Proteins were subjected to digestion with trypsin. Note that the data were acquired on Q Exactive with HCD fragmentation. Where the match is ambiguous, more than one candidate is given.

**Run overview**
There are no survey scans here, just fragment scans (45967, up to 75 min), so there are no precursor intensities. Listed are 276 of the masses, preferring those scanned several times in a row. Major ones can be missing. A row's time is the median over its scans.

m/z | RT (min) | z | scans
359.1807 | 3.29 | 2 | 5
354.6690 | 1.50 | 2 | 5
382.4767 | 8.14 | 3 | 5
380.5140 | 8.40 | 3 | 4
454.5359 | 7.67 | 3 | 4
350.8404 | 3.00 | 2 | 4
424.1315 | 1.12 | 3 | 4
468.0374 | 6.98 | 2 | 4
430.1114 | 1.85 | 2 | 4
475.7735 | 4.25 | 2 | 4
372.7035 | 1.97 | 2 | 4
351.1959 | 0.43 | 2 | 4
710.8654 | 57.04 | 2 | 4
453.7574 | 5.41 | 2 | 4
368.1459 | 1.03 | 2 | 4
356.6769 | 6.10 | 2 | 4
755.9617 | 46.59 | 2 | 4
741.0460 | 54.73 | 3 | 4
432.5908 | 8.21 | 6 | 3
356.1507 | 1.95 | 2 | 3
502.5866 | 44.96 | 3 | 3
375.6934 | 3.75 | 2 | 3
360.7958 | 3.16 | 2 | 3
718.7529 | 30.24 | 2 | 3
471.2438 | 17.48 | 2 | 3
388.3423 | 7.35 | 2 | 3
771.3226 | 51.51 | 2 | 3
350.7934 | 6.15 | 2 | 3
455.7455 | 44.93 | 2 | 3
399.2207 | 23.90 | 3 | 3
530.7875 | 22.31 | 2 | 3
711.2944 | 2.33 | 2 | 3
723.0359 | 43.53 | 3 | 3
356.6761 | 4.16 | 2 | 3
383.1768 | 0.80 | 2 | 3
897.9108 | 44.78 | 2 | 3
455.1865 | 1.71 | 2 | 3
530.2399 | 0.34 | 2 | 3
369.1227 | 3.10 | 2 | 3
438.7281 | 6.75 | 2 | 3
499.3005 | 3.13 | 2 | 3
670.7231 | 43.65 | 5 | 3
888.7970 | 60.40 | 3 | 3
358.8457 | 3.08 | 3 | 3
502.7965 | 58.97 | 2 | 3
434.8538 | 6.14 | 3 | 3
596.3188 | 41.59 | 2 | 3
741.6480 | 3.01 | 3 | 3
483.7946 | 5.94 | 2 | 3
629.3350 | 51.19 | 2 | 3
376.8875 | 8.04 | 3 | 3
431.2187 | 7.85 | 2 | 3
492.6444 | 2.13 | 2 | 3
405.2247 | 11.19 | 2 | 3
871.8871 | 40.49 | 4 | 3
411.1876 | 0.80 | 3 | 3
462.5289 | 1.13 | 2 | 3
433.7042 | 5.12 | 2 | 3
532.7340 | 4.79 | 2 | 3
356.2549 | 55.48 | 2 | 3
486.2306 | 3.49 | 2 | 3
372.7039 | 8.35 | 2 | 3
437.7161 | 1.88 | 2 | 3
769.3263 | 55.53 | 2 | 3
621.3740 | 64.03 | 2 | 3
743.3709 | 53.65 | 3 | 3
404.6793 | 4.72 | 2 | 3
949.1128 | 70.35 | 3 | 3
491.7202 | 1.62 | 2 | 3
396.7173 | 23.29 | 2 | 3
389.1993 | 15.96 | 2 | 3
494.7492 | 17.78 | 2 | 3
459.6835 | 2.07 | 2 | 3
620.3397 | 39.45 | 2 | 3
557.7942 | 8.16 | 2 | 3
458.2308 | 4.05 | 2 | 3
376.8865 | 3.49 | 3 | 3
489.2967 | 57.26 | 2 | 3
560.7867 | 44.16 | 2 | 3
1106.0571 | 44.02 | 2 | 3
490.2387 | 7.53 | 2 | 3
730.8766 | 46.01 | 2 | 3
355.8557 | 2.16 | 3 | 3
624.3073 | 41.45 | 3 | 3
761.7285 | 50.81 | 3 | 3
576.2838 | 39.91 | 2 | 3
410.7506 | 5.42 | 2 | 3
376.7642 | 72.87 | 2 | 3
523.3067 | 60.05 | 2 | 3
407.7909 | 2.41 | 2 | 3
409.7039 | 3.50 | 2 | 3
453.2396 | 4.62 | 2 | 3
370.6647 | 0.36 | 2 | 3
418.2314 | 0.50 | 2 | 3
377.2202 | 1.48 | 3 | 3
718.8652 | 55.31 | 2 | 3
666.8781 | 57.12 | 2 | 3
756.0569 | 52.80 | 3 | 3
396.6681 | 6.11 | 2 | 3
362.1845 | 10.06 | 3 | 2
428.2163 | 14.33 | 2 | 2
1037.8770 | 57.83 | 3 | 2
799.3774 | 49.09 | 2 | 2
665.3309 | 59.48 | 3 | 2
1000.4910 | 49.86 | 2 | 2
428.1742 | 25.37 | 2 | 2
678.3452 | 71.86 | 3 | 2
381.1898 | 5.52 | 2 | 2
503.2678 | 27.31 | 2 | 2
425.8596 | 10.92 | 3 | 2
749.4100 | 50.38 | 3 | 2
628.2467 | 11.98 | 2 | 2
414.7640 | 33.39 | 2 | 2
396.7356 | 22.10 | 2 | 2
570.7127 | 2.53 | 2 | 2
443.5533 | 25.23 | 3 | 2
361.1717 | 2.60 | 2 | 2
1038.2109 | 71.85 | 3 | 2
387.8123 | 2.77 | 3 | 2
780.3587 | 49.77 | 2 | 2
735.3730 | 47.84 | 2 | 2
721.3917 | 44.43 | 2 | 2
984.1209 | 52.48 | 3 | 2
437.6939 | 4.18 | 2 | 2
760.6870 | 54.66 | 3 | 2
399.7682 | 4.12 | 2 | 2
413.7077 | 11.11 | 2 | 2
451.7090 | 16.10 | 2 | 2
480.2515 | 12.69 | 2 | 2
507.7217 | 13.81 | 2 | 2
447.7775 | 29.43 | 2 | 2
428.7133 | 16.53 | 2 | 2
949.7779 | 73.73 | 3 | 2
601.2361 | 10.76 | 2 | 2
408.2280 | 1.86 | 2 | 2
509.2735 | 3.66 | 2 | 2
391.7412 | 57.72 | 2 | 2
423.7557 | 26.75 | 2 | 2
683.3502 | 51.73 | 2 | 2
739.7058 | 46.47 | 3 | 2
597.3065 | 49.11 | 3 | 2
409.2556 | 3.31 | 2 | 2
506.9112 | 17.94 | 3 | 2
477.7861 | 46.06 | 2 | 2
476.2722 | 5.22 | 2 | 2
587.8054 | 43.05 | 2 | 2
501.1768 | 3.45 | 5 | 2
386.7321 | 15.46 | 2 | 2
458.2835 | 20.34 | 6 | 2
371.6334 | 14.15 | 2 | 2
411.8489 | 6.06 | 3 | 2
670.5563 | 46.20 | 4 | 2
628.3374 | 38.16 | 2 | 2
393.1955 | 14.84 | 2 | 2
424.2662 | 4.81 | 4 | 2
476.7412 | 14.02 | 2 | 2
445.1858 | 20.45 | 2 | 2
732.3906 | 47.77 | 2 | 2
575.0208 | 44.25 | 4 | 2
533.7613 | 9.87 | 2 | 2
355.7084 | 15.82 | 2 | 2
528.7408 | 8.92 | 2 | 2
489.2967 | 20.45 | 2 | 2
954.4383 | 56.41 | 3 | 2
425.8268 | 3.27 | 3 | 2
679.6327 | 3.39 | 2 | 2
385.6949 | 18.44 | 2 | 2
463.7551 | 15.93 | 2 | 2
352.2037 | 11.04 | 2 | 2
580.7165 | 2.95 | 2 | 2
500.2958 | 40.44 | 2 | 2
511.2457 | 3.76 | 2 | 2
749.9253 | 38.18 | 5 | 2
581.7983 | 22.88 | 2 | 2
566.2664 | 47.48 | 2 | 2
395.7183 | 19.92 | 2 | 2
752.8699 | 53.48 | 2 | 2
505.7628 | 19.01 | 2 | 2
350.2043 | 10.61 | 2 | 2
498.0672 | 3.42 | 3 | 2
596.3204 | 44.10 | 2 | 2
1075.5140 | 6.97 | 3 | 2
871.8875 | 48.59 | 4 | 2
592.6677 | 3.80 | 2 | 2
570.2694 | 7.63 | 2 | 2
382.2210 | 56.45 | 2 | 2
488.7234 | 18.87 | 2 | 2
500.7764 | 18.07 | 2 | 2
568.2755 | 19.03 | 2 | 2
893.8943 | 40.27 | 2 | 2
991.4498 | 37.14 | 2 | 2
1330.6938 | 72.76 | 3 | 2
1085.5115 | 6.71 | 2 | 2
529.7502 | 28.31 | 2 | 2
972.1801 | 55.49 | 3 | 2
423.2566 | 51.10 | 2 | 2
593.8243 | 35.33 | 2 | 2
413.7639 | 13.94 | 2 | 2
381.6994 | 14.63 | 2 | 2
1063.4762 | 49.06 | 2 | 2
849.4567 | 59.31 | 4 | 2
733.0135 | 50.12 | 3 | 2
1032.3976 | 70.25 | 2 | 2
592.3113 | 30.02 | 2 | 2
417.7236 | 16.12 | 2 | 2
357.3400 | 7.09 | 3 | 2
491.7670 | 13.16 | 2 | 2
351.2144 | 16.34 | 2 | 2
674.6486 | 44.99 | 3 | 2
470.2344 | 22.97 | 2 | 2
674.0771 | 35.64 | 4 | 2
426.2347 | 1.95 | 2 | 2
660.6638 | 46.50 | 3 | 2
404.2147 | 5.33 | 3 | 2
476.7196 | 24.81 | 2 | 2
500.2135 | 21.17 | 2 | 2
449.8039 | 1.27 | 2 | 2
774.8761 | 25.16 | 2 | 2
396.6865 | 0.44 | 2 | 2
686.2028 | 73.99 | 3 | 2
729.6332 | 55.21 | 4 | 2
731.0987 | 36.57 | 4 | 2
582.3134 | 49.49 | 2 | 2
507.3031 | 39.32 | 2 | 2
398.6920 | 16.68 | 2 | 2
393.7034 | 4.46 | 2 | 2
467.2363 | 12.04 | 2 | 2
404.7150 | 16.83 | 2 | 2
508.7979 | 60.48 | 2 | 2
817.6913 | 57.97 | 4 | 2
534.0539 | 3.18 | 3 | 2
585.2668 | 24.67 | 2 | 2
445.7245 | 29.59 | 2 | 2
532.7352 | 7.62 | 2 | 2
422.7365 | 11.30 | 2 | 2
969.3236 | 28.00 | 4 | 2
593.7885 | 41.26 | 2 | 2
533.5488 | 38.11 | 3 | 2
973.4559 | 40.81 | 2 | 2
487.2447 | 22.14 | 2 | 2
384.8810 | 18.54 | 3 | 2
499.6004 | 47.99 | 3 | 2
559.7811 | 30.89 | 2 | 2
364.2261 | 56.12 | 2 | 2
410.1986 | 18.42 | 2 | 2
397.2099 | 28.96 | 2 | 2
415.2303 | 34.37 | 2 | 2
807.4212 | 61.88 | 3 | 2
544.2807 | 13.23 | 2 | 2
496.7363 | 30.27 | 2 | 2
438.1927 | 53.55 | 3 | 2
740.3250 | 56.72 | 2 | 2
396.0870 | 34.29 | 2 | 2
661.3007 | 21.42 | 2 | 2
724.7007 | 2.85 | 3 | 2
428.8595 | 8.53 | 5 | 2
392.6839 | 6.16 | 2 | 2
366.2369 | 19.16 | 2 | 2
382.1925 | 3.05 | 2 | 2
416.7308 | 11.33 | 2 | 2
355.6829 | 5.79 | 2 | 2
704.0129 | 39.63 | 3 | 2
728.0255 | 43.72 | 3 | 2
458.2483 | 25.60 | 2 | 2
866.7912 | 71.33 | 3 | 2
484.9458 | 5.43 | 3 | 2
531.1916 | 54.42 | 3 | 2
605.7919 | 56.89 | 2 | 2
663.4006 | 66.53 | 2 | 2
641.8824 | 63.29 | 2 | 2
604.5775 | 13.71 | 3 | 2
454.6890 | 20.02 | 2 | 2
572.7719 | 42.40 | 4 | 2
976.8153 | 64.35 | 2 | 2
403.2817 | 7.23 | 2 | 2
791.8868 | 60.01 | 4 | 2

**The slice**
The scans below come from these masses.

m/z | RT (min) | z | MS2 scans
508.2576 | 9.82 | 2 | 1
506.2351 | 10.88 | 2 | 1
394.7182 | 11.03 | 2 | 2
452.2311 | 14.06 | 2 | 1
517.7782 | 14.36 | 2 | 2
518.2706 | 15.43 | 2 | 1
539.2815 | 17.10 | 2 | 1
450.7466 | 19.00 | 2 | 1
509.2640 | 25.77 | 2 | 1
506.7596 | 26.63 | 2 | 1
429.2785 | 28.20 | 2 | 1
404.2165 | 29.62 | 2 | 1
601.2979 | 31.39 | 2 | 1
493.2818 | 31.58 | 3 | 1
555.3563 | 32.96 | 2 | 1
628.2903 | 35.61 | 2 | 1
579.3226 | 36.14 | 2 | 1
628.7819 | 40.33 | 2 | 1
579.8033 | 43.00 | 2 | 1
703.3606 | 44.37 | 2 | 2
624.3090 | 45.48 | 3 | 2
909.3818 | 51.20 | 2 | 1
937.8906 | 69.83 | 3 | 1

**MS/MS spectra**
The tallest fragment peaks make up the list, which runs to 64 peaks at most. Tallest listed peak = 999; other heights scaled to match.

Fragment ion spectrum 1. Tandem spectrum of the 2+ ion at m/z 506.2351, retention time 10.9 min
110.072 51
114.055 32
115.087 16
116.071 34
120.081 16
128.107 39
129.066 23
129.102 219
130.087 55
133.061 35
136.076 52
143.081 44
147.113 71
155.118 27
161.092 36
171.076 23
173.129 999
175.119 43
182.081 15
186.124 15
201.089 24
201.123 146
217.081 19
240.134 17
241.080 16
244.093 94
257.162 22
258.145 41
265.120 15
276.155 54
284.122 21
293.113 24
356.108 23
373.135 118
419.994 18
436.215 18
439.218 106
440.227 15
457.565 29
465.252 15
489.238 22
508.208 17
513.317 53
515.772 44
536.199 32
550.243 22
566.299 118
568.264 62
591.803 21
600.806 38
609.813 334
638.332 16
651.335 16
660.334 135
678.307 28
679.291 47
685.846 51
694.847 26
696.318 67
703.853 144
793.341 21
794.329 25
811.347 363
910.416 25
First choice: TVDQEYEK (prob. 99%)
Interpreted peaks:
- y1+, 147.113
- y2+, 276.155
- y3+, 439.218
- y4+, 568.264
- y5+, 696.318
- y6+, 811.347
- y7+, 910.416
- b2+, 201.123
- y1-H2O+, 129.102
- y1-NH3+, 130.087
- y2-H2O+, 258.145
- y5-H2O+, 678.307
- y5-NH3+, 679.291
- y6-H2O+, 793.341
- a2+, 173.129
- internal DQ, 244.093
- internal EY-CO, 265.120
- internal EY, 293.113
- internal DQE, 373.135
- internal DQEY, 536.199
- Y immonium, 136.076

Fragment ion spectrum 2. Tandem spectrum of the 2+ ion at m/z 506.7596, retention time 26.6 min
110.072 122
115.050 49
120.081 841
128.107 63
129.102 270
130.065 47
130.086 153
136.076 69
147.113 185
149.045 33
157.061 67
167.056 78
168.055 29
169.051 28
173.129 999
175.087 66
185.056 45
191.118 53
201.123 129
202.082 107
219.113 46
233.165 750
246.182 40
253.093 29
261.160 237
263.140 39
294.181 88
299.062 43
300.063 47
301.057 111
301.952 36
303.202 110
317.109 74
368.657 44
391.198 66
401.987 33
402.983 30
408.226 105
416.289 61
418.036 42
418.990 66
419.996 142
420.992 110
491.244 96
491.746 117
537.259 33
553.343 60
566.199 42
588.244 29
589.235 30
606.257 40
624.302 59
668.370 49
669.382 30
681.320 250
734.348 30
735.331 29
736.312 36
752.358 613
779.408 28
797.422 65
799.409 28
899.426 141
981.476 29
First choice: LFAGSENFK (prob. 99%)
Interpreted peaks:
- y1+, 147.113
- y2+, 294.181
- y3+, 408.226
- y5+, 624.302
- y6+, 681.320
- y7+, 752.358
- y8+, 899.426
- b2+, 261.160
- y1-H2O+, 129.102
- y1-NH3+, 130.086
- y3-NH3+, 391.198
- y7-H2O+, 734.348
- y7-NH3+, 735.331
- a2+, 233.165
- internal FA-CO, 191.118
- internal FA, 219.113
- F immonium, 120.081

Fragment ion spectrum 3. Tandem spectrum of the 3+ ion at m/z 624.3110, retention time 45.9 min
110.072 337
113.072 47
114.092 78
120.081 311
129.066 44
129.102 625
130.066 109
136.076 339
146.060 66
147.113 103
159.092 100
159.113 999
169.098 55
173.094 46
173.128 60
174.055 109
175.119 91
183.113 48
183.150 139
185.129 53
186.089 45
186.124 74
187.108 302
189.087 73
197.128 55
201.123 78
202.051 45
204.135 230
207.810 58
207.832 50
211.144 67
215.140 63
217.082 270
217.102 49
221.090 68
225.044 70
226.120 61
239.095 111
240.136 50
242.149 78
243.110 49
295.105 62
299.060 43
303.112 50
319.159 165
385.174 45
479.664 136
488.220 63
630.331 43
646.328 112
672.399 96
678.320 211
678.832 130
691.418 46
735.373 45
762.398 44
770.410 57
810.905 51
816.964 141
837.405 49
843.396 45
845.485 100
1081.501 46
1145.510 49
First choice: no confident match

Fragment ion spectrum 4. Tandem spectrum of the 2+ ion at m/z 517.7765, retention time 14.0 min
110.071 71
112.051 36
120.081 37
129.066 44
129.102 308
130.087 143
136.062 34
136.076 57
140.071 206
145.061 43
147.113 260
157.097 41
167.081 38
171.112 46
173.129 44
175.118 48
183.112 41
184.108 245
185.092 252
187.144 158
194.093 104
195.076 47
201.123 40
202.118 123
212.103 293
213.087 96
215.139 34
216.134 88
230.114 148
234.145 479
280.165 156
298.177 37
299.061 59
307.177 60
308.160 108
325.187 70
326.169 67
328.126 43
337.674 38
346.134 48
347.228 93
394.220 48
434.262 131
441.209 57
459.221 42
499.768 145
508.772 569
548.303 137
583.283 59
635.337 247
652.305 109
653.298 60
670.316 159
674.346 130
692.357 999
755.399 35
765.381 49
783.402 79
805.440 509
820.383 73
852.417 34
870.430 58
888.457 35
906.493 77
First choice: QTLGSNSLSK (prob. 99%)
Interpreted peaks:
- y1+, 147.113
- y2+, 234.145
- y3+, 347.228
- y4+, 434.262
- y5+, 548.303
- y6+, 635.337
- y7+, 692.357
- y8+, 805.440
- y9+, 906.493
- b2+, 230.114
- y1-H2O+, 129.102
- y1-NH3+, 130.087
- y2-H2O+, 216.134
- y7-H2O+, 674.346
- y7-H2O++, 337.674
- y8-H2O++, 394.220
- b2-H2O+, 212.103
- b2-NH3+, 213.087
- b3-H2O+, 325.187
- b3-NH3+, 326.169
- b6-H2O+, 583.283
- b7-H2O+, 670.316
- b8-H2O+, 783.402
- b9-H2O+, 870.430
- a2+, 202.118
- parent-H2O++, 508.772
- internal GS, 145.061
- internal LG, 171.112
- internal SL-CO, 173.129
- internal SL-H2O, 183.112
- internal TL-CO, 187.144
- internal SL, 201.123
- internal TL, 215.139
- internal GSNS, 346.134

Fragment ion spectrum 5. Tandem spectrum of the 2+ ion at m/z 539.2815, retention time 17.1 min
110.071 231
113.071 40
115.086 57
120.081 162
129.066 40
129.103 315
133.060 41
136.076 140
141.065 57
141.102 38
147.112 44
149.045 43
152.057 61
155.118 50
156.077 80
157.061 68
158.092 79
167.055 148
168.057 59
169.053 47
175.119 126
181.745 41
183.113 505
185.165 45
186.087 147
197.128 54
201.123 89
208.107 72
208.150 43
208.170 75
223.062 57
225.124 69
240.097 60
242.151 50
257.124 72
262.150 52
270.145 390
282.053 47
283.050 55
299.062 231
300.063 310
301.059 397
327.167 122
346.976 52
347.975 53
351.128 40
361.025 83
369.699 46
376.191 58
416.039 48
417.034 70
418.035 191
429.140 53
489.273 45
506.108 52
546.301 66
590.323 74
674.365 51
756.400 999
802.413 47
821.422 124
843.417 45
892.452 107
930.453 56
First choice: NAAFQNAVSR (prob. 90%)
Interpreted peaks:
- y1+, 175.119
- y2+, 262.150
- y5+, 546.301
- y6+, 674.365
- y7+, 821.422
- y8+, 892.452
- b2+, 186.087
- b3+, 257.124
- b3-NH3+, 240.097
- a2+, 158.092
- F immonium, 120.081

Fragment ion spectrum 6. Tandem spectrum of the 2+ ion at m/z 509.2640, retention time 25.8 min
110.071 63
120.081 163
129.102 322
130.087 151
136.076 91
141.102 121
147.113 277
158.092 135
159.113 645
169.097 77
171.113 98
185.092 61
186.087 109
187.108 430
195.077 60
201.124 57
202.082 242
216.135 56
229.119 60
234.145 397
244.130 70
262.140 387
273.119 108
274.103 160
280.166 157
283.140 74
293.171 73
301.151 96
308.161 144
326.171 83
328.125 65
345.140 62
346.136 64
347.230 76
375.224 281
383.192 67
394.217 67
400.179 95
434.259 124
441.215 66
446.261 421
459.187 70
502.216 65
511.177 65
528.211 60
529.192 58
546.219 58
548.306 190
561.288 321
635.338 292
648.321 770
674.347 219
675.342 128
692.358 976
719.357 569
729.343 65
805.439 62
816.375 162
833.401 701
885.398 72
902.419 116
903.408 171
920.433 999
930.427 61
Against scan 4, this peptide measures about 17.03 Da lighter. Shared peaks include scan 4's y1+, y2+, y3+, y4+, y5+, y6+, y7+ and y8+.
First choice: (pyro)-QTLGSNSLSK (prob. 99%)
Interpreted peaks:
- y1+, 147.113
- y2+, 234.145
- y3+, 347.230
- y4+, 434.259
- y5+, 548.306
- y6+, 635.338
- y7+, 692.358
- y8+, 805.439
- b3+, 326.171
- b4+, 383.192
- y1-H2O+, 129.102
- y1-NH3+, 130.087
- y2-H2O+, 216.135
- y7-H2O+, 674.347
- y8-H2O++, 394.217
- b2-H2O+, 195.077
- b3-H2O+, 308.161
- a2+, 185.092
- internal GSNS, 346.136

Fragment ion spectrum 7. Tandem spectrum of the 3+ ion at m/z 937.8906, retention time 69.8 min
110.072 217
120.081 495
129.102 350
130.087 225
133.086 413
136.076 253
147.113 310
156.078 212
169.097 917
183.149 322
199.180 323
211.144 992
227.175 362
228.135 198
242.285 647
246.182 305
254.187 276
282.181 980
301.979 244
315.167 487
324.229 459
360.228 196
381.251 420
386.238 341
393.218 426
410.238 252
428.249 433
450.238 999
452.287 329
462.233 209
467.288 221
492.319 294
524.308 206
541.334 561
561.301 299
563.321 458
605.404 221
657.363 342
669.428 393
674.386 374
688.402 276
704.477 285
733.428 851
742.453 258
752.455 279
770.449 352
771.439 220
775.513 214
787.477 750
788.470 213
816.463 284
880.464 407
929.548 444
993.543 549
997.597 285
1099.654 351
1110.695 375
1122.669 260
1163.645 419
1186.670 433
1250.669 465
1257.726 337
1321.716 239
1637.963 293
First choice: LLSNIFVPIIPAIVASGLLM(ox)GLLGM(ox)VK (prob. 99%)
Interpreted peaks:
- y1+, 147.113
- y2+, 246.182
- y3+, 393.218
- y4+, 450.238
- y5+, 563.321
- y7+, 733.428
- y8+, 880.464
- y9+, 993.543
- y11+, 1163.645
- y12+, 1250.669
- y13+, 1321.716
- b2+, 227.175
- b4+, 428.249
- b5+, 541.334
- b6+, 688.402
- b7+, 787.477
- b9+, 997.597
- b10+, 1110.695
- y1-H2O+, 129.102
- y1-NH3+, 130.087
- y4-CH4SO+, 386.238
- y7-CH4SO+, 669.428
- y8-CH4SO+, 816.463
- y9-CH4SO+, 929.548
- y11-CH4SO+, 1099.654
- y13-CH4SO+, 1257.726
- y17-CH4SO+, 1637.963
- b4-H2O+, 410.238
- b5-NH3+, 524.308
- b7-NH3+, 770.449
- a2+, 199.180
- internal PA, 169.097
- internal PI-CO, 183.149
- internal PI, 211.144
- internal NI, 228.135
- internal IPA, 282.181
- internal LSN, 315.167
- internal PII, 324.229
- internal IFV, 360.228
- internal PAIV, 381.251
- internal PAIVA, 452.287
- internal SNIF, 462.233
- internal PIIPA, 492.319
- internal PIIPAI, 605.404
- F immonium, 120.081

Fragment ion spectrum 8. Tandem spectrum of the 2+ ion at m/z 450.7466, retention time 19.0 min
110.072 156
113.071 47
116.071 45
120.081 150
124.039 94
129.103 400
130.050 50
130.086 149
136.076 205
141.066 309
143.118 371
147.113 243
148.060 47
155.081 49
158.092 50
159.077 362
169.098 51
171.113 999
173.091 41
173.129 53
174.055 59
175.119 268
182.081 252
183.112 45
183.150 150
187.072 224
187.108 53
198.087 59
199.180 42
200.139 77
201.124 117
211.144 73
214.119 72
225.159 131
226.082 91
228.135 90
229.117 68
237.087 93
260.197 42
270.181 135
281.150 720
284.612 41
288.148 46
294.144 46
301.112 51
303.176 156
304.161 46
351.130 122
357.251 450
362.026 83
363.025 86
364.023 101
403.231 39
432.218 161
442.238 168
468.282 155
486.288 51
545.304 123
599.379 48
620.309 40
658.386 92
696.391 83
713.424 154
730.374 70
First choice: GENLEPIK with an M+1 precursor (prob. 99%)
Interpreted peaks:
- y1+, 147.113
- y2+, 260.197
- y3+, 357.251
- y4+, 486.288
- y5+, 599.379
- y6+, 713.424
- b2+, 187.072
- b3+, 301.112
- y1-H2O+, 129.103
- y1-NH3+, 130.086
- y4-H2O+, 468.282
- y6-NH3+, 696.391
- a2+, 159.077

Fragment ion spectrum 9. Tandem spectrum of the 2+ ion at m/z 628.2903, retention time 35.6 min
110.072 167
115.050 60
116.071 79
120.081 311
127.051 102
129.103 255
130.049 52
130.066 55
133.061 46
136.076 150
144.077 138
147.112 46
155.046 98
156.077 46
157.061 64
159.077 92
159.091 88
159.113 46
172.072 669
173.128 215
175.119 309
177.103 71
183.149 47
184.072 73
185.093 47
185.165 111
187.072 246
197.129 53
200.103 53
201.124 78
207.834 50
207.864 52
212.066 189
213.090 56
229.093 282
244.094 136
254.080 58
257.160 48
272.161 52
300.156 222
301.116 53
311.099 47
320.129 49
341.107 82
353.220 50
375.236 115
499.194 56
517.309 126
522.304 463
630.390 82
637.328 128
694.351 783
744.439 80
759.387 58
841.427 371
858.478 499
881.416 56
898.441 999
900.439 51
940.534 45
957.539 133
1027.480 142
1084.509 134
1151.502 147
First choice: NGGEGFGDFTVR (prob. 99%)
Interpreted peaks:
- y1+, 175.119
- y3+, 375.236
- y4+, 522.304
- y5+, 637.328
- y6+, 694.351
- y7+, 841.427
- y8+, 898.441
- y9+, 1027.480
- y10+, 1084.509
- b2+, 172.072
- b3+, 229.093
- y2-NH3+, 257.160
- y8-NH3+, 881.416
- b2-NH3+, 155.046
- b3-NH3+, 212.066
- b4-NH3+, 341.107
- a2+, 144.077
- internal GG, 115.050
- internal TV-CO, 173.128
- internal TV, 201.124
- internal GGE, 244.094
- internal GGEG, 301.116
- F immonium, 120.081
Further peaks fit a co-eluting peptide: ADLVNNLGTIAR (2+), giving b2+ 187.072, b3+ 300.156, y5+ 517.309, y6+ 630.390, y7+ 744.439, y8+ 858.478

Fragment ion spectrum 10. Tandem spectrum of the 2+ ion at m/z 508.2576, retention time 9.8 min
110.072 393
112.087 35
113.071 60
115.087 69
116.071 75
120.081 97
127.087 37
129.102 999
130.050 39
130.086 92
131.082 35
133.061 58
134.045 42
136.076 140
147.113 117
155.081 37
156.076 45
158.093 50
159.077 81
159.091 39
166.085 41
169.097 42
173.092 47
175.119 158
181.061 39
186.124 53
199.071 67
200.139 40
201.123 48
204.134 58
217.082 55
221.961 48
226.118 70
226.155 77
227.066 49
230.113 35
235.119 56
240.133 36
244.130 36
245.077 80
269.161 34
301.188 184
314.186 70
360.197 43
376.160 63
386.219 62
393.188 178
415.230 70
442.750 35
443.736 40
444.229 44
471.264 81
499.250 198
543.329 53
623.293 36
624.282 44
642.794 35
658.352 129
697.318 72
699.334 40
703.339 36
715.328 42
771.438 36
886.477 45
First choice: EDLDKNPGK (prob. 99%)
Interpreted peaks:
- y1+, 147.113
- y2+, 204.134
- y3+, 301.188
- y4+, 415.230
- y5+, 543.329
- y6+, 658.352
- y7+, 771.438
- y7++, 386.219
- y8++, 443.736
- b2+, 245.077
- b6+, 715.328
- y1-H2O+, 129.102
- y1-NH3+, 130.086
- y2-H2O+, 186.124
- b2-H2O+, 227.066
- b6-H2O+, 697.318
- a2+, 217.082
- parent-H2O++, 499.250

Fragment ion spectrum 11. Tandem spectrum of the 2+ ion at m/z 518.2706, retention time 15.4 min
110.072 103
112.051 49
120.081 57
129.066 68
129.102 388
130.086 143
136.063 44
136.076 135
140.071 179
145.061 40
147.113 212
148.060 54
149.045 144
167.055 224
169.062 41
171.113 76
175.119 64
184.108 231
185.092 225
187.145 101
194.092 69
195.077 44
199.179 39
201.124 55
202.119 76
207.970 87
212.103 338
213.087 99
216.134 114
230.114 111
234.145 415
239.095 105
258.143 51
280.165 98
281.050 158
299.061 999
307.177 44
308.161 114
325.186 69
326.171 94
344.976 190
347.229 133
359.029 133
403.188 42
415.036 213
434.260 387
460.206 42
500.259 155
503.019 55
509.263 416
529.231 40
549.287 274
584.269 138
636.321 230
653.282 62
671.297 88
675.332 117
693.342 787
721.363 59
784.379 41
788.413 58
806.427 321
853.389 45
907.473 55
Compared with scan 4, this peptide measures about 0.99 Da heavier. Shared peaks include that scan's b2+, y1+, y2+, y3+ and y4+. Moved by the same mass: that scan's y5+ to 549.287, y6+ to 636.321, y7+ to 693.342, y8+ to 806.427, y9+ to 907.473.
First choice: QTLGSN(deam)SLSK (prob. 99%)
Interpreted peaks:
- y1+, 147.113
- y2+, 234.145
- y3+, 347.229
- y4+, 434.260
- y5+, 549.287
- y6+, 636.321
- y7+, 693.342
- y8+, 806.427
- y9+, 907.473
- b2+, 230.114
- y1-H2O+, 129.102
- y1-NH3+, 130.086
- y2-H2O+, 216.134
- y7-H2O+, 675.332
- y8-H2O+, 788.413
- b2-H2O+, 212.103
- b2-NH3+, 213.087
- b3-H2O+, 325.186
- b3-NH3+, 326.171
- b6-H2O+, 584.269
- b7-H2O+, 671.297
- b8-H2O+, 784.379
- a2+, 202.119
- parent-H2O++, 509.263
- internal GS, 145.061
- internal LG, 171.113
- internal SL, 201.124
- internal LGS, 258.143

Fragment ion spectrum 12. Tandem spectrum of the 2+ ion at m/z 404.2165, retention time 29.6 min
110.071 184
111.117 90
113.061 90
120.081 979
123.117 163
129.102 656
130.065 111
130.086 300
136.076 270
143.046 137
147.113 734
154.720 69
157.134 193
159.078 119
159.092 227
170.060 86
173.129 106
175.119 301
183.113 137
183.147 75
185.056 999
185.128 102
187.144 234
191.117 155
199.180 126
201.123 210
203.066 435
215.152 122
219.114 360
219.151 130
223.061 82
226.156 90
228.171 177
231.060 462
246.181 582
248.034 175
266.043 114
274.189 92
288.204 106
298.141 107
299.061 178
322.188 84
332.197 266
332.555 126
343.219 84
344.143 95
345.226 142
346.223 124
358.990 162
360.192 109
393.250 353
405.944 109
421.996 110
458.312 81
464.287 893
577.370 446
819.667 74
First choice: DDIAFVK (prob. 99%)
Interpreted peaks:
- y1+, 147.113
- y2+, 246.181
- y3+, 393.250
- y4+, 464.287
- y5+, 577.370
- b2+, 231.060
- b3+, 344.143
- y1-H2O+, 129.102
- y1-NH3+, 130.086
- y2-H2O+, 228.171
- a2+, 203.066
- internal IAF, 332.197
- F immonium, 120.081

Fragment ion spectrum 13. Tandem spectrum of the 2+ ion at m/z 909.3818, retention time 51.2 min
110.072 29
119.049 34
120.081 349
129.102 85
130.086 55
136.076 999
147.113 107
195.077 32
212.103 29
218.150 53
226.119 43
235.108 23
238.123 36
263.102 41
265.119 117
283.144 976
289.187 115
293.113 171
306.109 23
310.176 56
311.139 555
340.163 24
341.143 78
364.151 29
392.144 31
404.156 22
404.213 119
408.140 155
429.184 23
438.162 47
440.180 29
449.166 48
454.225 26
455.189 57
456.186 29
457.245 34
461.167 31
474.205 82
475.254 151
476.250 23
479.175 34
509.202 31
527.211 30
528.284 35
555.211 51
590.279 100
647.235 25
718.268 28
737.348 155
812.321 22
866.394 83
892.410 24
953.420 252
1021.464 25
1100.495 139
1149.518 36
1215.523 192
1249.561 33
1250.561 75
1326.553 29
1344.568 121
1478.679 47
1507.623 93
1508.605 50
First choice: YFYEDFSEFDADAAK (prob. 99%)
Interpreted peaks:
- y1+, 147.113
- y2+, 218.150
- y3+, 289.187
- y4+, 404.213
- y5+, 475.254
- y6+, 590.279
- y7+, 737.348
- y8+, 866.394
- y9+, 953.420
- y10+, 1100.495
- y11+, 1215.523
- y12+, 1344.568
- y13+, 1507.623
- b2+, 311.139
- b3+, 474.205
- b5+, 718.268
- y1-H2O+, 129.102
- y1-NH3+, 130.086
- y5-H2O+, 457.245
- y12-H2O+, 1326.553
- b3-H2O+, 456.186
- a2+, 283.144
- internal FS, 235.108
- internal DF, 263.102
- internal YE-CO, 265.119
- internal YE, 293.113
- internal FSE, 364.151
- internal EDF, 392.144
- internal YED, 408.140
- internal FYE, 440.180
- internal FDAD, 449.166
- internal EDFS, 479.175
- internal FYED, 555.211
- F immonium, 120.081
- Y immonium, 136.076

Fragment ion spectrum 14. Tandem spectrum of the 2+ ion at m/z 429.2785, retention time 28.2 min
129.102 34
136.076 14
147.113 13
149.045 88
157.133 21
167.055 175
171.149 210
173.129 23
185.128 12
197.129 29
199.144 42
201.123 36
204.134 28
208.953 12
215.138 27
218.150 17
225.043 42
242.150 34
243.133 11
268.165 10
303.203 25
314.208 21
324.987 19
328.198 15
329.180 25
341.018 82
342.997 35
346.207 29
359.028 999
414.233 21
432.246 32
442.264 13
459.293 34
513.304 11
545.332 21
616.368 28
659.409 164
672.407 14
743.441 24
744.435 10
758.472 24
First choice: VVSLLQAK (prob. 99%)
Interpreted peaks:
- y1+, 147.113
- y2+, 218.150
- y3+, 346.207
- y4+, 459.293
- y6+, 659.409
- y7+, 758.472
- b2+, 199.144
- y1-H2O+, 129.102
- y2-NH3+, 201.123
- y3-H2O+, 328.198
- y3-NH3+, 329.180
- y4-NH3+, 442.264
- b3-H2O+, 268.165
- a2+, 171.149
- internal SLL, 314.208

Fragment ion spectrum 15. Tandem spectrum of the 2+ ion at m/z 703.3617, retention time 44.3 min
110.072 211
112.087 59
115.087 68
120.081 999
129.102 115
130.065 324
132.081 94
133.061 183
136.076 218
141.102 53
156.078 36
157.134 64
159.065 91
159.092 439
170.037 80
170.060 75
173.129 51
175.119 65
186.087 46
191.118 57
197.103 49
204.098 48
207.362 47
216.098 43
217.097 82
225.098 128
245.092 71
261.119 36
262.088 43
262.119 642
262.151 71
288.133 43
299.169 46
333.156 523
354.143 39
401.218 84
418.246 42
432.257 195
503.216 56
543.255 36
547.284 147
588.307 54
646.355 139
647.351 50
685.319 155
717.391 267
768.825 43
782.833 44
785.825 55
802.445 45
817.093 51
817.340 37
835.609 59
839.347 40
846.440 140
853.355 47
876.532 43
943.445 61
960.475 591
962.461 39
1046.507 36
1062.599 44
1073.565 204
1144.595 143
First choice: FNAINEAVDAVSR (prob. 99%)
Interpreted peaks:
- y1+, 175.119
- y2+, 262.151
- y4+, 432.257
- y5+, 547.284
- y6+, 646.355
- y7+, 717.391
- y8+, 846.440
- y9+, 960.475
- y10+, 1073.565
- y11+, 1144.595
- b2+, 262.119
- b3+, 333.156
- y9-NH3+, 943.445
- b2-NH3+, 245.092
- b5-NH3+, 543.255
- internal NA, 186.087
- internal NAI, 299.169
- R-NH3 immonium, 112.087
- F immonium, 120.081

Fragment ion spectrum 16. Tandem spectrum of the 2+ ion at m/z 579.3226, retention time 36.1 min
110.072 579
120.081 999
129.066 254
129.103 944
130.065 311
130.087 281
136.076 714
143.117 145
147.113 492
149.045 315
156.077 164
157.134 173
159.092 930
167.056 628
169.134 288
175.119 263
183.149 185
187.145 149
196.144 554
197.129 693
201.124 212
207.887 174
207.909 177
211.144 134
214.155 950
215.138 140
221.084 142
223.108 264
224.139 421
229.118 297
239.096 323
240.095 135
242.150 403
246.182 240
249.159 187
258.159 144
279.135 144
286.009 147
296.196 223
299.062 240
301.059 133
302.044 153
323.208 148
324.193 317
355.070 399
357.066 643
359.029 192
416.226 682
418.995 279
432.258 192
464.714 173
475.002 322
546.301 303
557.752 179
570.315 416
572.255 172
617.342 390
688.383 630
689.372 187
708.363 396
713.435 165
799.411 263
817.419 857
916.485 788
First choice: QLVEAANWVK (prob. 99%)
Interpreted peaks:
- y1+, 147.113
- y2+, 246.182
- y3+, 432.258
- y4+, 546.301
- y5+, 617.342
- y6+, 688.383
- y7+, 817.419
- y8+, 916.485
- b2+, 242.150
- y1-H2O+, 129.103
- y1-NH3+, 130.087
- y7-H2O+, 799.411
- b2-H2O+, 224.139
- b3-H2O+, 323.208
- b3-NH3+, 324.193
- b7-H2O+, 708.363
- a2+, 214.155
- parent-H2O++, 570.315
- W immonium, 159.092

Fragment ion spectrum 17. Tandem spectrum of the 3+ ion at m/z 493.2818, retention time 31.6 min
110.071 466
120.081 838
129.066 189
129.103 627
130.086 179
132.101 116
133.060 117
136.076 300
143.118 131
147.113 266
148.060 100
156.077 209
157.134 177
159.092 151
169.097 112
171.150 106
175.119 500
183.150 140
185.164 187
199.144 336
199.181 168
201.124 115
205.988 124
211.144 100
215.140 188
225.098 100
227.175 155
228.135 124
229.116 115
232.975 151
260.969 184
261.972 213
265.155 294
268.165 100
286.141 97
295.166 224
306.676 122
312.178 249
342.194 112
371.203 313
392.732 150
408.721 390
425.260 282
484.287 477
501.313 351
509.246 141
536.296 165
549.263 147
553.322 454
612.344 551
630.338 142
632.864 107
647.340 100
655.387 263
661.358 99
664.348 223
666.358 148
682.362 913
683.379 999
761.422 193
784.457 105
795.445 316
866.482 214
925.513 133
First choice: RVDLQALEQIHR (prob. 99%)
Interpreted peaks:
- y1+, 175.119
- y2+, 312.178
- y3+, 425.260
- y4+, 553.322
- y5+, 682.362
- y6+, 795.445
- y7+, 866.482
- y11++, 661.358
- b3+, 371.203
- b4+, 484.287
- b5+, 612.344
- b5++, 306.676
- b6+, 683.379
- b6++, 342.194
- b8+, 925.513
- y4-NH3+, 536.296
- y5-H2O+, 664.348
- b2-NH3++, 120.081
- b6-NH3+, 666.358
- a6+, 655.387
- internal DL-CO, 201.124
- internal DL, 229.116
- H immonium, 110.071

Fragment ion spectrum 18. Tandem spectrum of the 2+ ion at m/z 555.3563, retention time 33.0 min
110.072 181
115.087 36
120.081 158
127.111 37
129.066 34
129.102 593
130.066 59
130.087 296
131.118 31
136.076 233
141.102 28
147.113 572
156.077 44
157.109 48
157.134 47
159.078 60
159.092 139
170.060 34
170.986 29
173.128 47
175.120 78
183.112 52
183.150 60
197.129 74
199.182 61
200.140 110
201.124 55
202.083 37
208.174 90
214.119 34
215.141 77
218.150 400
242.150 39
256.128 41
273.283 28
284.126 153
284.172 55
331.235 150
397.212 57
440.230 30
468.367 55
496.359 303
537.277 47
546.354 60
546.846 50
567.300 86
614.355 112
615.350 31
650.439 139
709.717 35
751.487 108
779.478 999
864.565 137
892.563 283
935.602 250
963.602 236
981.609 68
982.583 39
First choice: RLILPGELAK (prob. 99%)
Interpreted peaks:
- y1+, 147.113
- y2+, 218.150
- y3+, 331.235
- y6+, 614.355
- b4+, 496.359
- b6+, 650.439
- b7+, 779.478
- b8+, 892.563
- b9+, 963.602
- y1-H2O+, 129.102
- y1-NH3+, 130.087
- y2-H2O+, 200.140
- y2-NH3+, 201.124
- y9-H2O+, 935.602
- a4+, 468.367
- a7+, 751.487
- a8+, 864.565
- parent-H2O++, 546.354
- parent-NH3++, 546.846
- internal PGE, 284.126
- internal LPGE, 397.212

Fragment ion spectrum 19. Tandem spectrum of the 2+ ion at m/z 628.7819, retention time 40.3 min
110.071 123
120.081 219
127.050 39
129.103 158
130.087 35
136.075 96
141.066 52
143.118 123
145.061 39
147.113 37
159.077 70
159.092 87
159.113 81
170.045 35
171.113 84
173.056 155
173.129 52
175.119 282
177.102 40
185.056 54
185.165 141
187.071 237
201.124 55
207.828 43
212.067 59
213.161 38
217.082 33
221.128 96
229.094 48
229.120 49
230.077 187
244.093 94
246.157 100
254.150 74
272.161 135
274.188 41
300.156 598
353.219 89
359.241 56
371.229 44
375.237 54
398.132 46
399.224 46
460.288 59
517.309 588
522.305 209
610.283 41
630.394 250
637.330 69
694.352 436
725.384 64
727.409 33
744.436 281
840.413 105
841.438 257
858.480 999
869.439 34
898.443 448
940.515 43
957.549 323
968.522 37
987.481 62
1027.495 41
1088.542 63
Against scan 9, the neutral mass is about 0.98 Da heavier. The peaks in common include that scan's y1+, y3+, y4+, y5+, y6+, y8+ and y9+. Moved by the same mass: that scan's b2+ to 173.056, b3+ to 230.077.
First choice: N(deam)GGEGFGDFTVR (prob. 98%)
Interpreted peaks:
- y1+, 175.119
- y2+, 274.188
- y3+, 375.237
- y4+, 522.305
- y5+, 637.330
- y6+, 694.352
- y8+, 898.443
- y9+, 1027.495
- b2+, 173.056
- b3+, 230.077
- b3-H2O+, 212.067
- b5-H2O+, 398.132
- a2+, 145.061
- internal GGE, 244.093
- F immonium, 120.081

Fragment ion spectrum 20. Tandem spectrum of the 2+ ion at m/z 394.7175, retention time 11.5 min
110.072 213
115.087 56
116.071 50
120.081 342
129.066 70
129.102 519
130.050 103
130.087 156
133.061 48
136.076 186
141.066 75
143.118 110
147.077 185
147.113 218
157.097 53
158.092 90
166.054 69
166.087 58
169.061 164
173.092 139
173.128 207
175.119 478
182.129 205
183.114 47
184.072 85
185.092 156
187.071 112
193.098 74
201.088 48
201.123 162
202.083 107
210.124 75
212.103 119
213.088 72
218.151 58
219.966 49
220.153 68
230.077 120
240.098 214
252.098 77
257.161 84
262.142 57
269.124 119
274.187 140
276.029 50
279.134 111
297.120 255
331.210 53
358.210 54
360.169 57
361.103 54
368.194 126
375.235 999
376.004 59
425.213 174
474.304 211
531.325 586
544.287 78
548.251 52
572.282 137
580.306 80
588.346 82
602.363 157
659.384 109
First choice: EGAGVTVR (prob. 99%)
Interpreted peaks:
- y1+, 175.119
- y2+, 274.187
- y3+, 375.235
- y4+, 474.304
- y5+, 531.325
- y6+, 602.363
- y7+, 659.384
- b2+, 187.071
- y1-NH3+, 158.092
- y2-NH3+, 257.161
- y3-NH3+, 358.210
- b2-H2O+, 169.061
- b3-H2O+, 240.098
- b4-H2O+, 297.120

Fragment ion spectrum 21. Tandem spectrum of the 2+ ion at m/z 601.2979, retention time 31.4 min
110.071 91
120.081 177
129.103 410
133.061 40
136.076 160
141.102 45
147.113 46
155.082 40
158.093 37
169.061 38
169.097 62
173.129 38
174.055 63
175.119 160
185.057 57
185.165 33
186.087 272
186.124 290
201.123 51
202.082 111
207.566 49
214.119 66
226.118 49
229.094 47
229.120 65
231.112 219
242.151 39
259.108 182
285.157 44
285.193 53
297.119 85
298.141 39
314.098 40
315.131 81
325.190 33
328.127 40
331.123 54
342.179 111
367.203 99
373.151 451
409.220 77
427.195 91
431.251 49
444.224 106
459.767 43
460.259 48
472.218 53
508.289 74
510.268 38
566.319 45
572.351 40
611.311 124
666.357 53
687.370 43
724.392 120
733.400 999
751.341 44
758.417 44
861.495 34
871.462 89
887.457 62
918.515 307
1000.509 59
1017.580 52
First choice: SNEFLTTYAR (prob. 99%)
Interpreted peaks:
- y1+, 175.119
- y3+, 409.220
- y4+, 510.268
- y5+, 611.311
- y6+, 724.392
- y7+, 871.462
- y8+, 1000.509
- b2+, 202.082
- b3+, 331.123
- y1-NH3+, 158.093
- b2-NH3+, 185.057
- b3-NH3+, 314.098
- F immonium, 120.081
- Y immonium, 136.076

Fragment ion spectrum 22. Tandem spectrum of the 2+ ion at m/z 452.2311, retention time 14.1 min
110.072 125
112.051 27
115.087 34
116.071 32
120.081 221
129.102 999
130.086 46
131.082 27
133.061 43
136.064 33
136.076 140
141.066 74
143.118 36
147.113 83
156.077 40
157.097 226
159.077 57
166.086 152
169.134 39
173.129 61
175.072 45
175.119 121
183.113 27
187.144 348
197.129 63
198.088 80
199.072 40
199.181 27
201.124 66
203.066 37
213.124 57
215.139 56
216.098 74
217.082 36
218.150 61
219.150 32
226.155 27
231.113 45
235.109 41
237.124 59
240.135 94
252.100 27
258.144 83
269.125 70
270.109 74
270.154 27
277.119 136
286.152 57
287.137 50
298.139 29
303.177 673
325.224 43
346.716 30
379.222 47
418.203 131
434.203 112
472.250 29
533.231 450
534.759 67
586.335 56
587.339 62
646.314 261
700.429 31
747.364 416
First choice: GVTLDDQR (prob. 99%)
Interpreted peaks:
- y1+, 175.119
- y2+, 303.177
- y3+, 418.203
- y4+, 533.231
- y5+, 646.314
- y6+, 747.364
- b2+, 157.097
- b3+, 258.144
- y2-NH3+, 286.152
- b3-H2O+, 240.135
- a2+, 129.102
- internal VT-CO, 173.129
- internal VT-H2O, 183.113
- internal TL-CO, 187.144
- internal TL-H2O, 197.129
- internal VT, 201.124
- internal TL, 215.139

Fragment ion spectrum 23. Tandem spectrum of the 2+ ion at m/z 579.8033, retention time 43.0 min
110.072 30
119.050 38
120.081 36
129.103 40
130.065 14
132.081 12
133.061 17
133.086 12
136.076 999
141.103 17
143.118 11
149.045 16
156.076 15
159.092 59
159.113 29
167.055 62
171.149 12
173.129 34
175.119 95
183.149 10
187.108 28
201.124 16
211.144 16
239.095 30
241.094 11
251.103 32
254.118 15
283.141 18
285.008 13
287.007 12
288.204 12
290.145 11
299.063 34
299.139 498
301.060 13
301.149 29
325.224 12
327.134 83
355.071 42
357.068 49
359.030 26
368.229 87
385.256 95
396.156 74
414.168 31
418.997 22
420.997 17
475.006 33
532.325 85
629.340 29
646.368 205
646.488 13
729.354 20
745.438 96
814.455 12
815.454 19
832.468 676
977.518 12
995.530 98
First choice: YYSVNFPLR (prob. 99%)
Interpreted peaks:
- y1+, 175.119
- y2+, 288.204
- y3+, 385.256
- y4+, 532.325
- y5+, 646.368
- y6+, 745.438
- y7+, 832.468
- y8+, 995.530
- b2+, 327.134
- b3+, 414.168
- y3-NH3+, 368.229
- y5-NH3+, 629.340
- y7-H2O+, 814.455
- y8-H2O+, 977.518
- b3-H2O+, 396.156
- a2+, 299.139
- internal SV-CO, 159.113
- internal PL-CO, 183.149
- internal SV, 187.108
- internal PL, 211.144
- internal YS, 251.103
- internal SVN-H2O, 283.141
- internal SVN, 301.149
- F immonium, 120.081
- Y immonium, 136.076

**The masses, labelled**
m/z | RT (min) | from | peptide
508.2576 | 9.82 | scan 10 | EDLDKNPGK
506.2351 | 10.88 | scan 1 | TVDQEYEK
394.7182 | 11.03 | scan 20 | EGAGVTVR
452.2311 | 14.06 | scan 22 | GVTLDDQR
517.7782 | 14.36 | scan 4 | QTLGSNSLSK
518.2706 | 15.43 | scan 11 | QTLGSN(deam)SLSK
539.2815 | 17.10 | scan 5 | NAAFQNAVSR
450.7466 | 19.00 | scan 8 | GENLEPIK with an M+1 precursor
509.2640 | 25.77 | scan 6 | (pyro)-QTLGSNSLSK
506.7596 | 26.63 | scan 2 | LFAGSENFK
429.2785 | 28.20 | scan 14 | VVSLLQAK
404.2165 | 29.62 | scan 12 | DDIAFVK
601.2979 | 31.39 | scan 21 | SNEFLTTYAR
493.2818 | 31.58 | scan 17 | RVDLQALEQIHR
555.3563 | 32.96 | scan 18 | RLILPGELAK
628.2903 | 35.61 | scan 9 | NGGEGFGDFTVR
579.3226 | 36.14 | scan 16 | QLVEAANWVK
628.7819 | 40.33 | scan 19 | N(deam)GGEGFGDFTVR
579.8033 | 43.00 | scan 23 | YYSVNFPLR
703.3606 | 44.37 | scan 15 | FNAINEAVDAVSR
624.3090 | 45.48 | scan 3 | unlabelled
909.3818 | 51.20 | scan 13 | YFYEDFSEFDADAAK
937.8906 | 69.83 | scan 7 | LLSNIFVPIIPAIVASGLLM(ox)GLLGM(ox)VK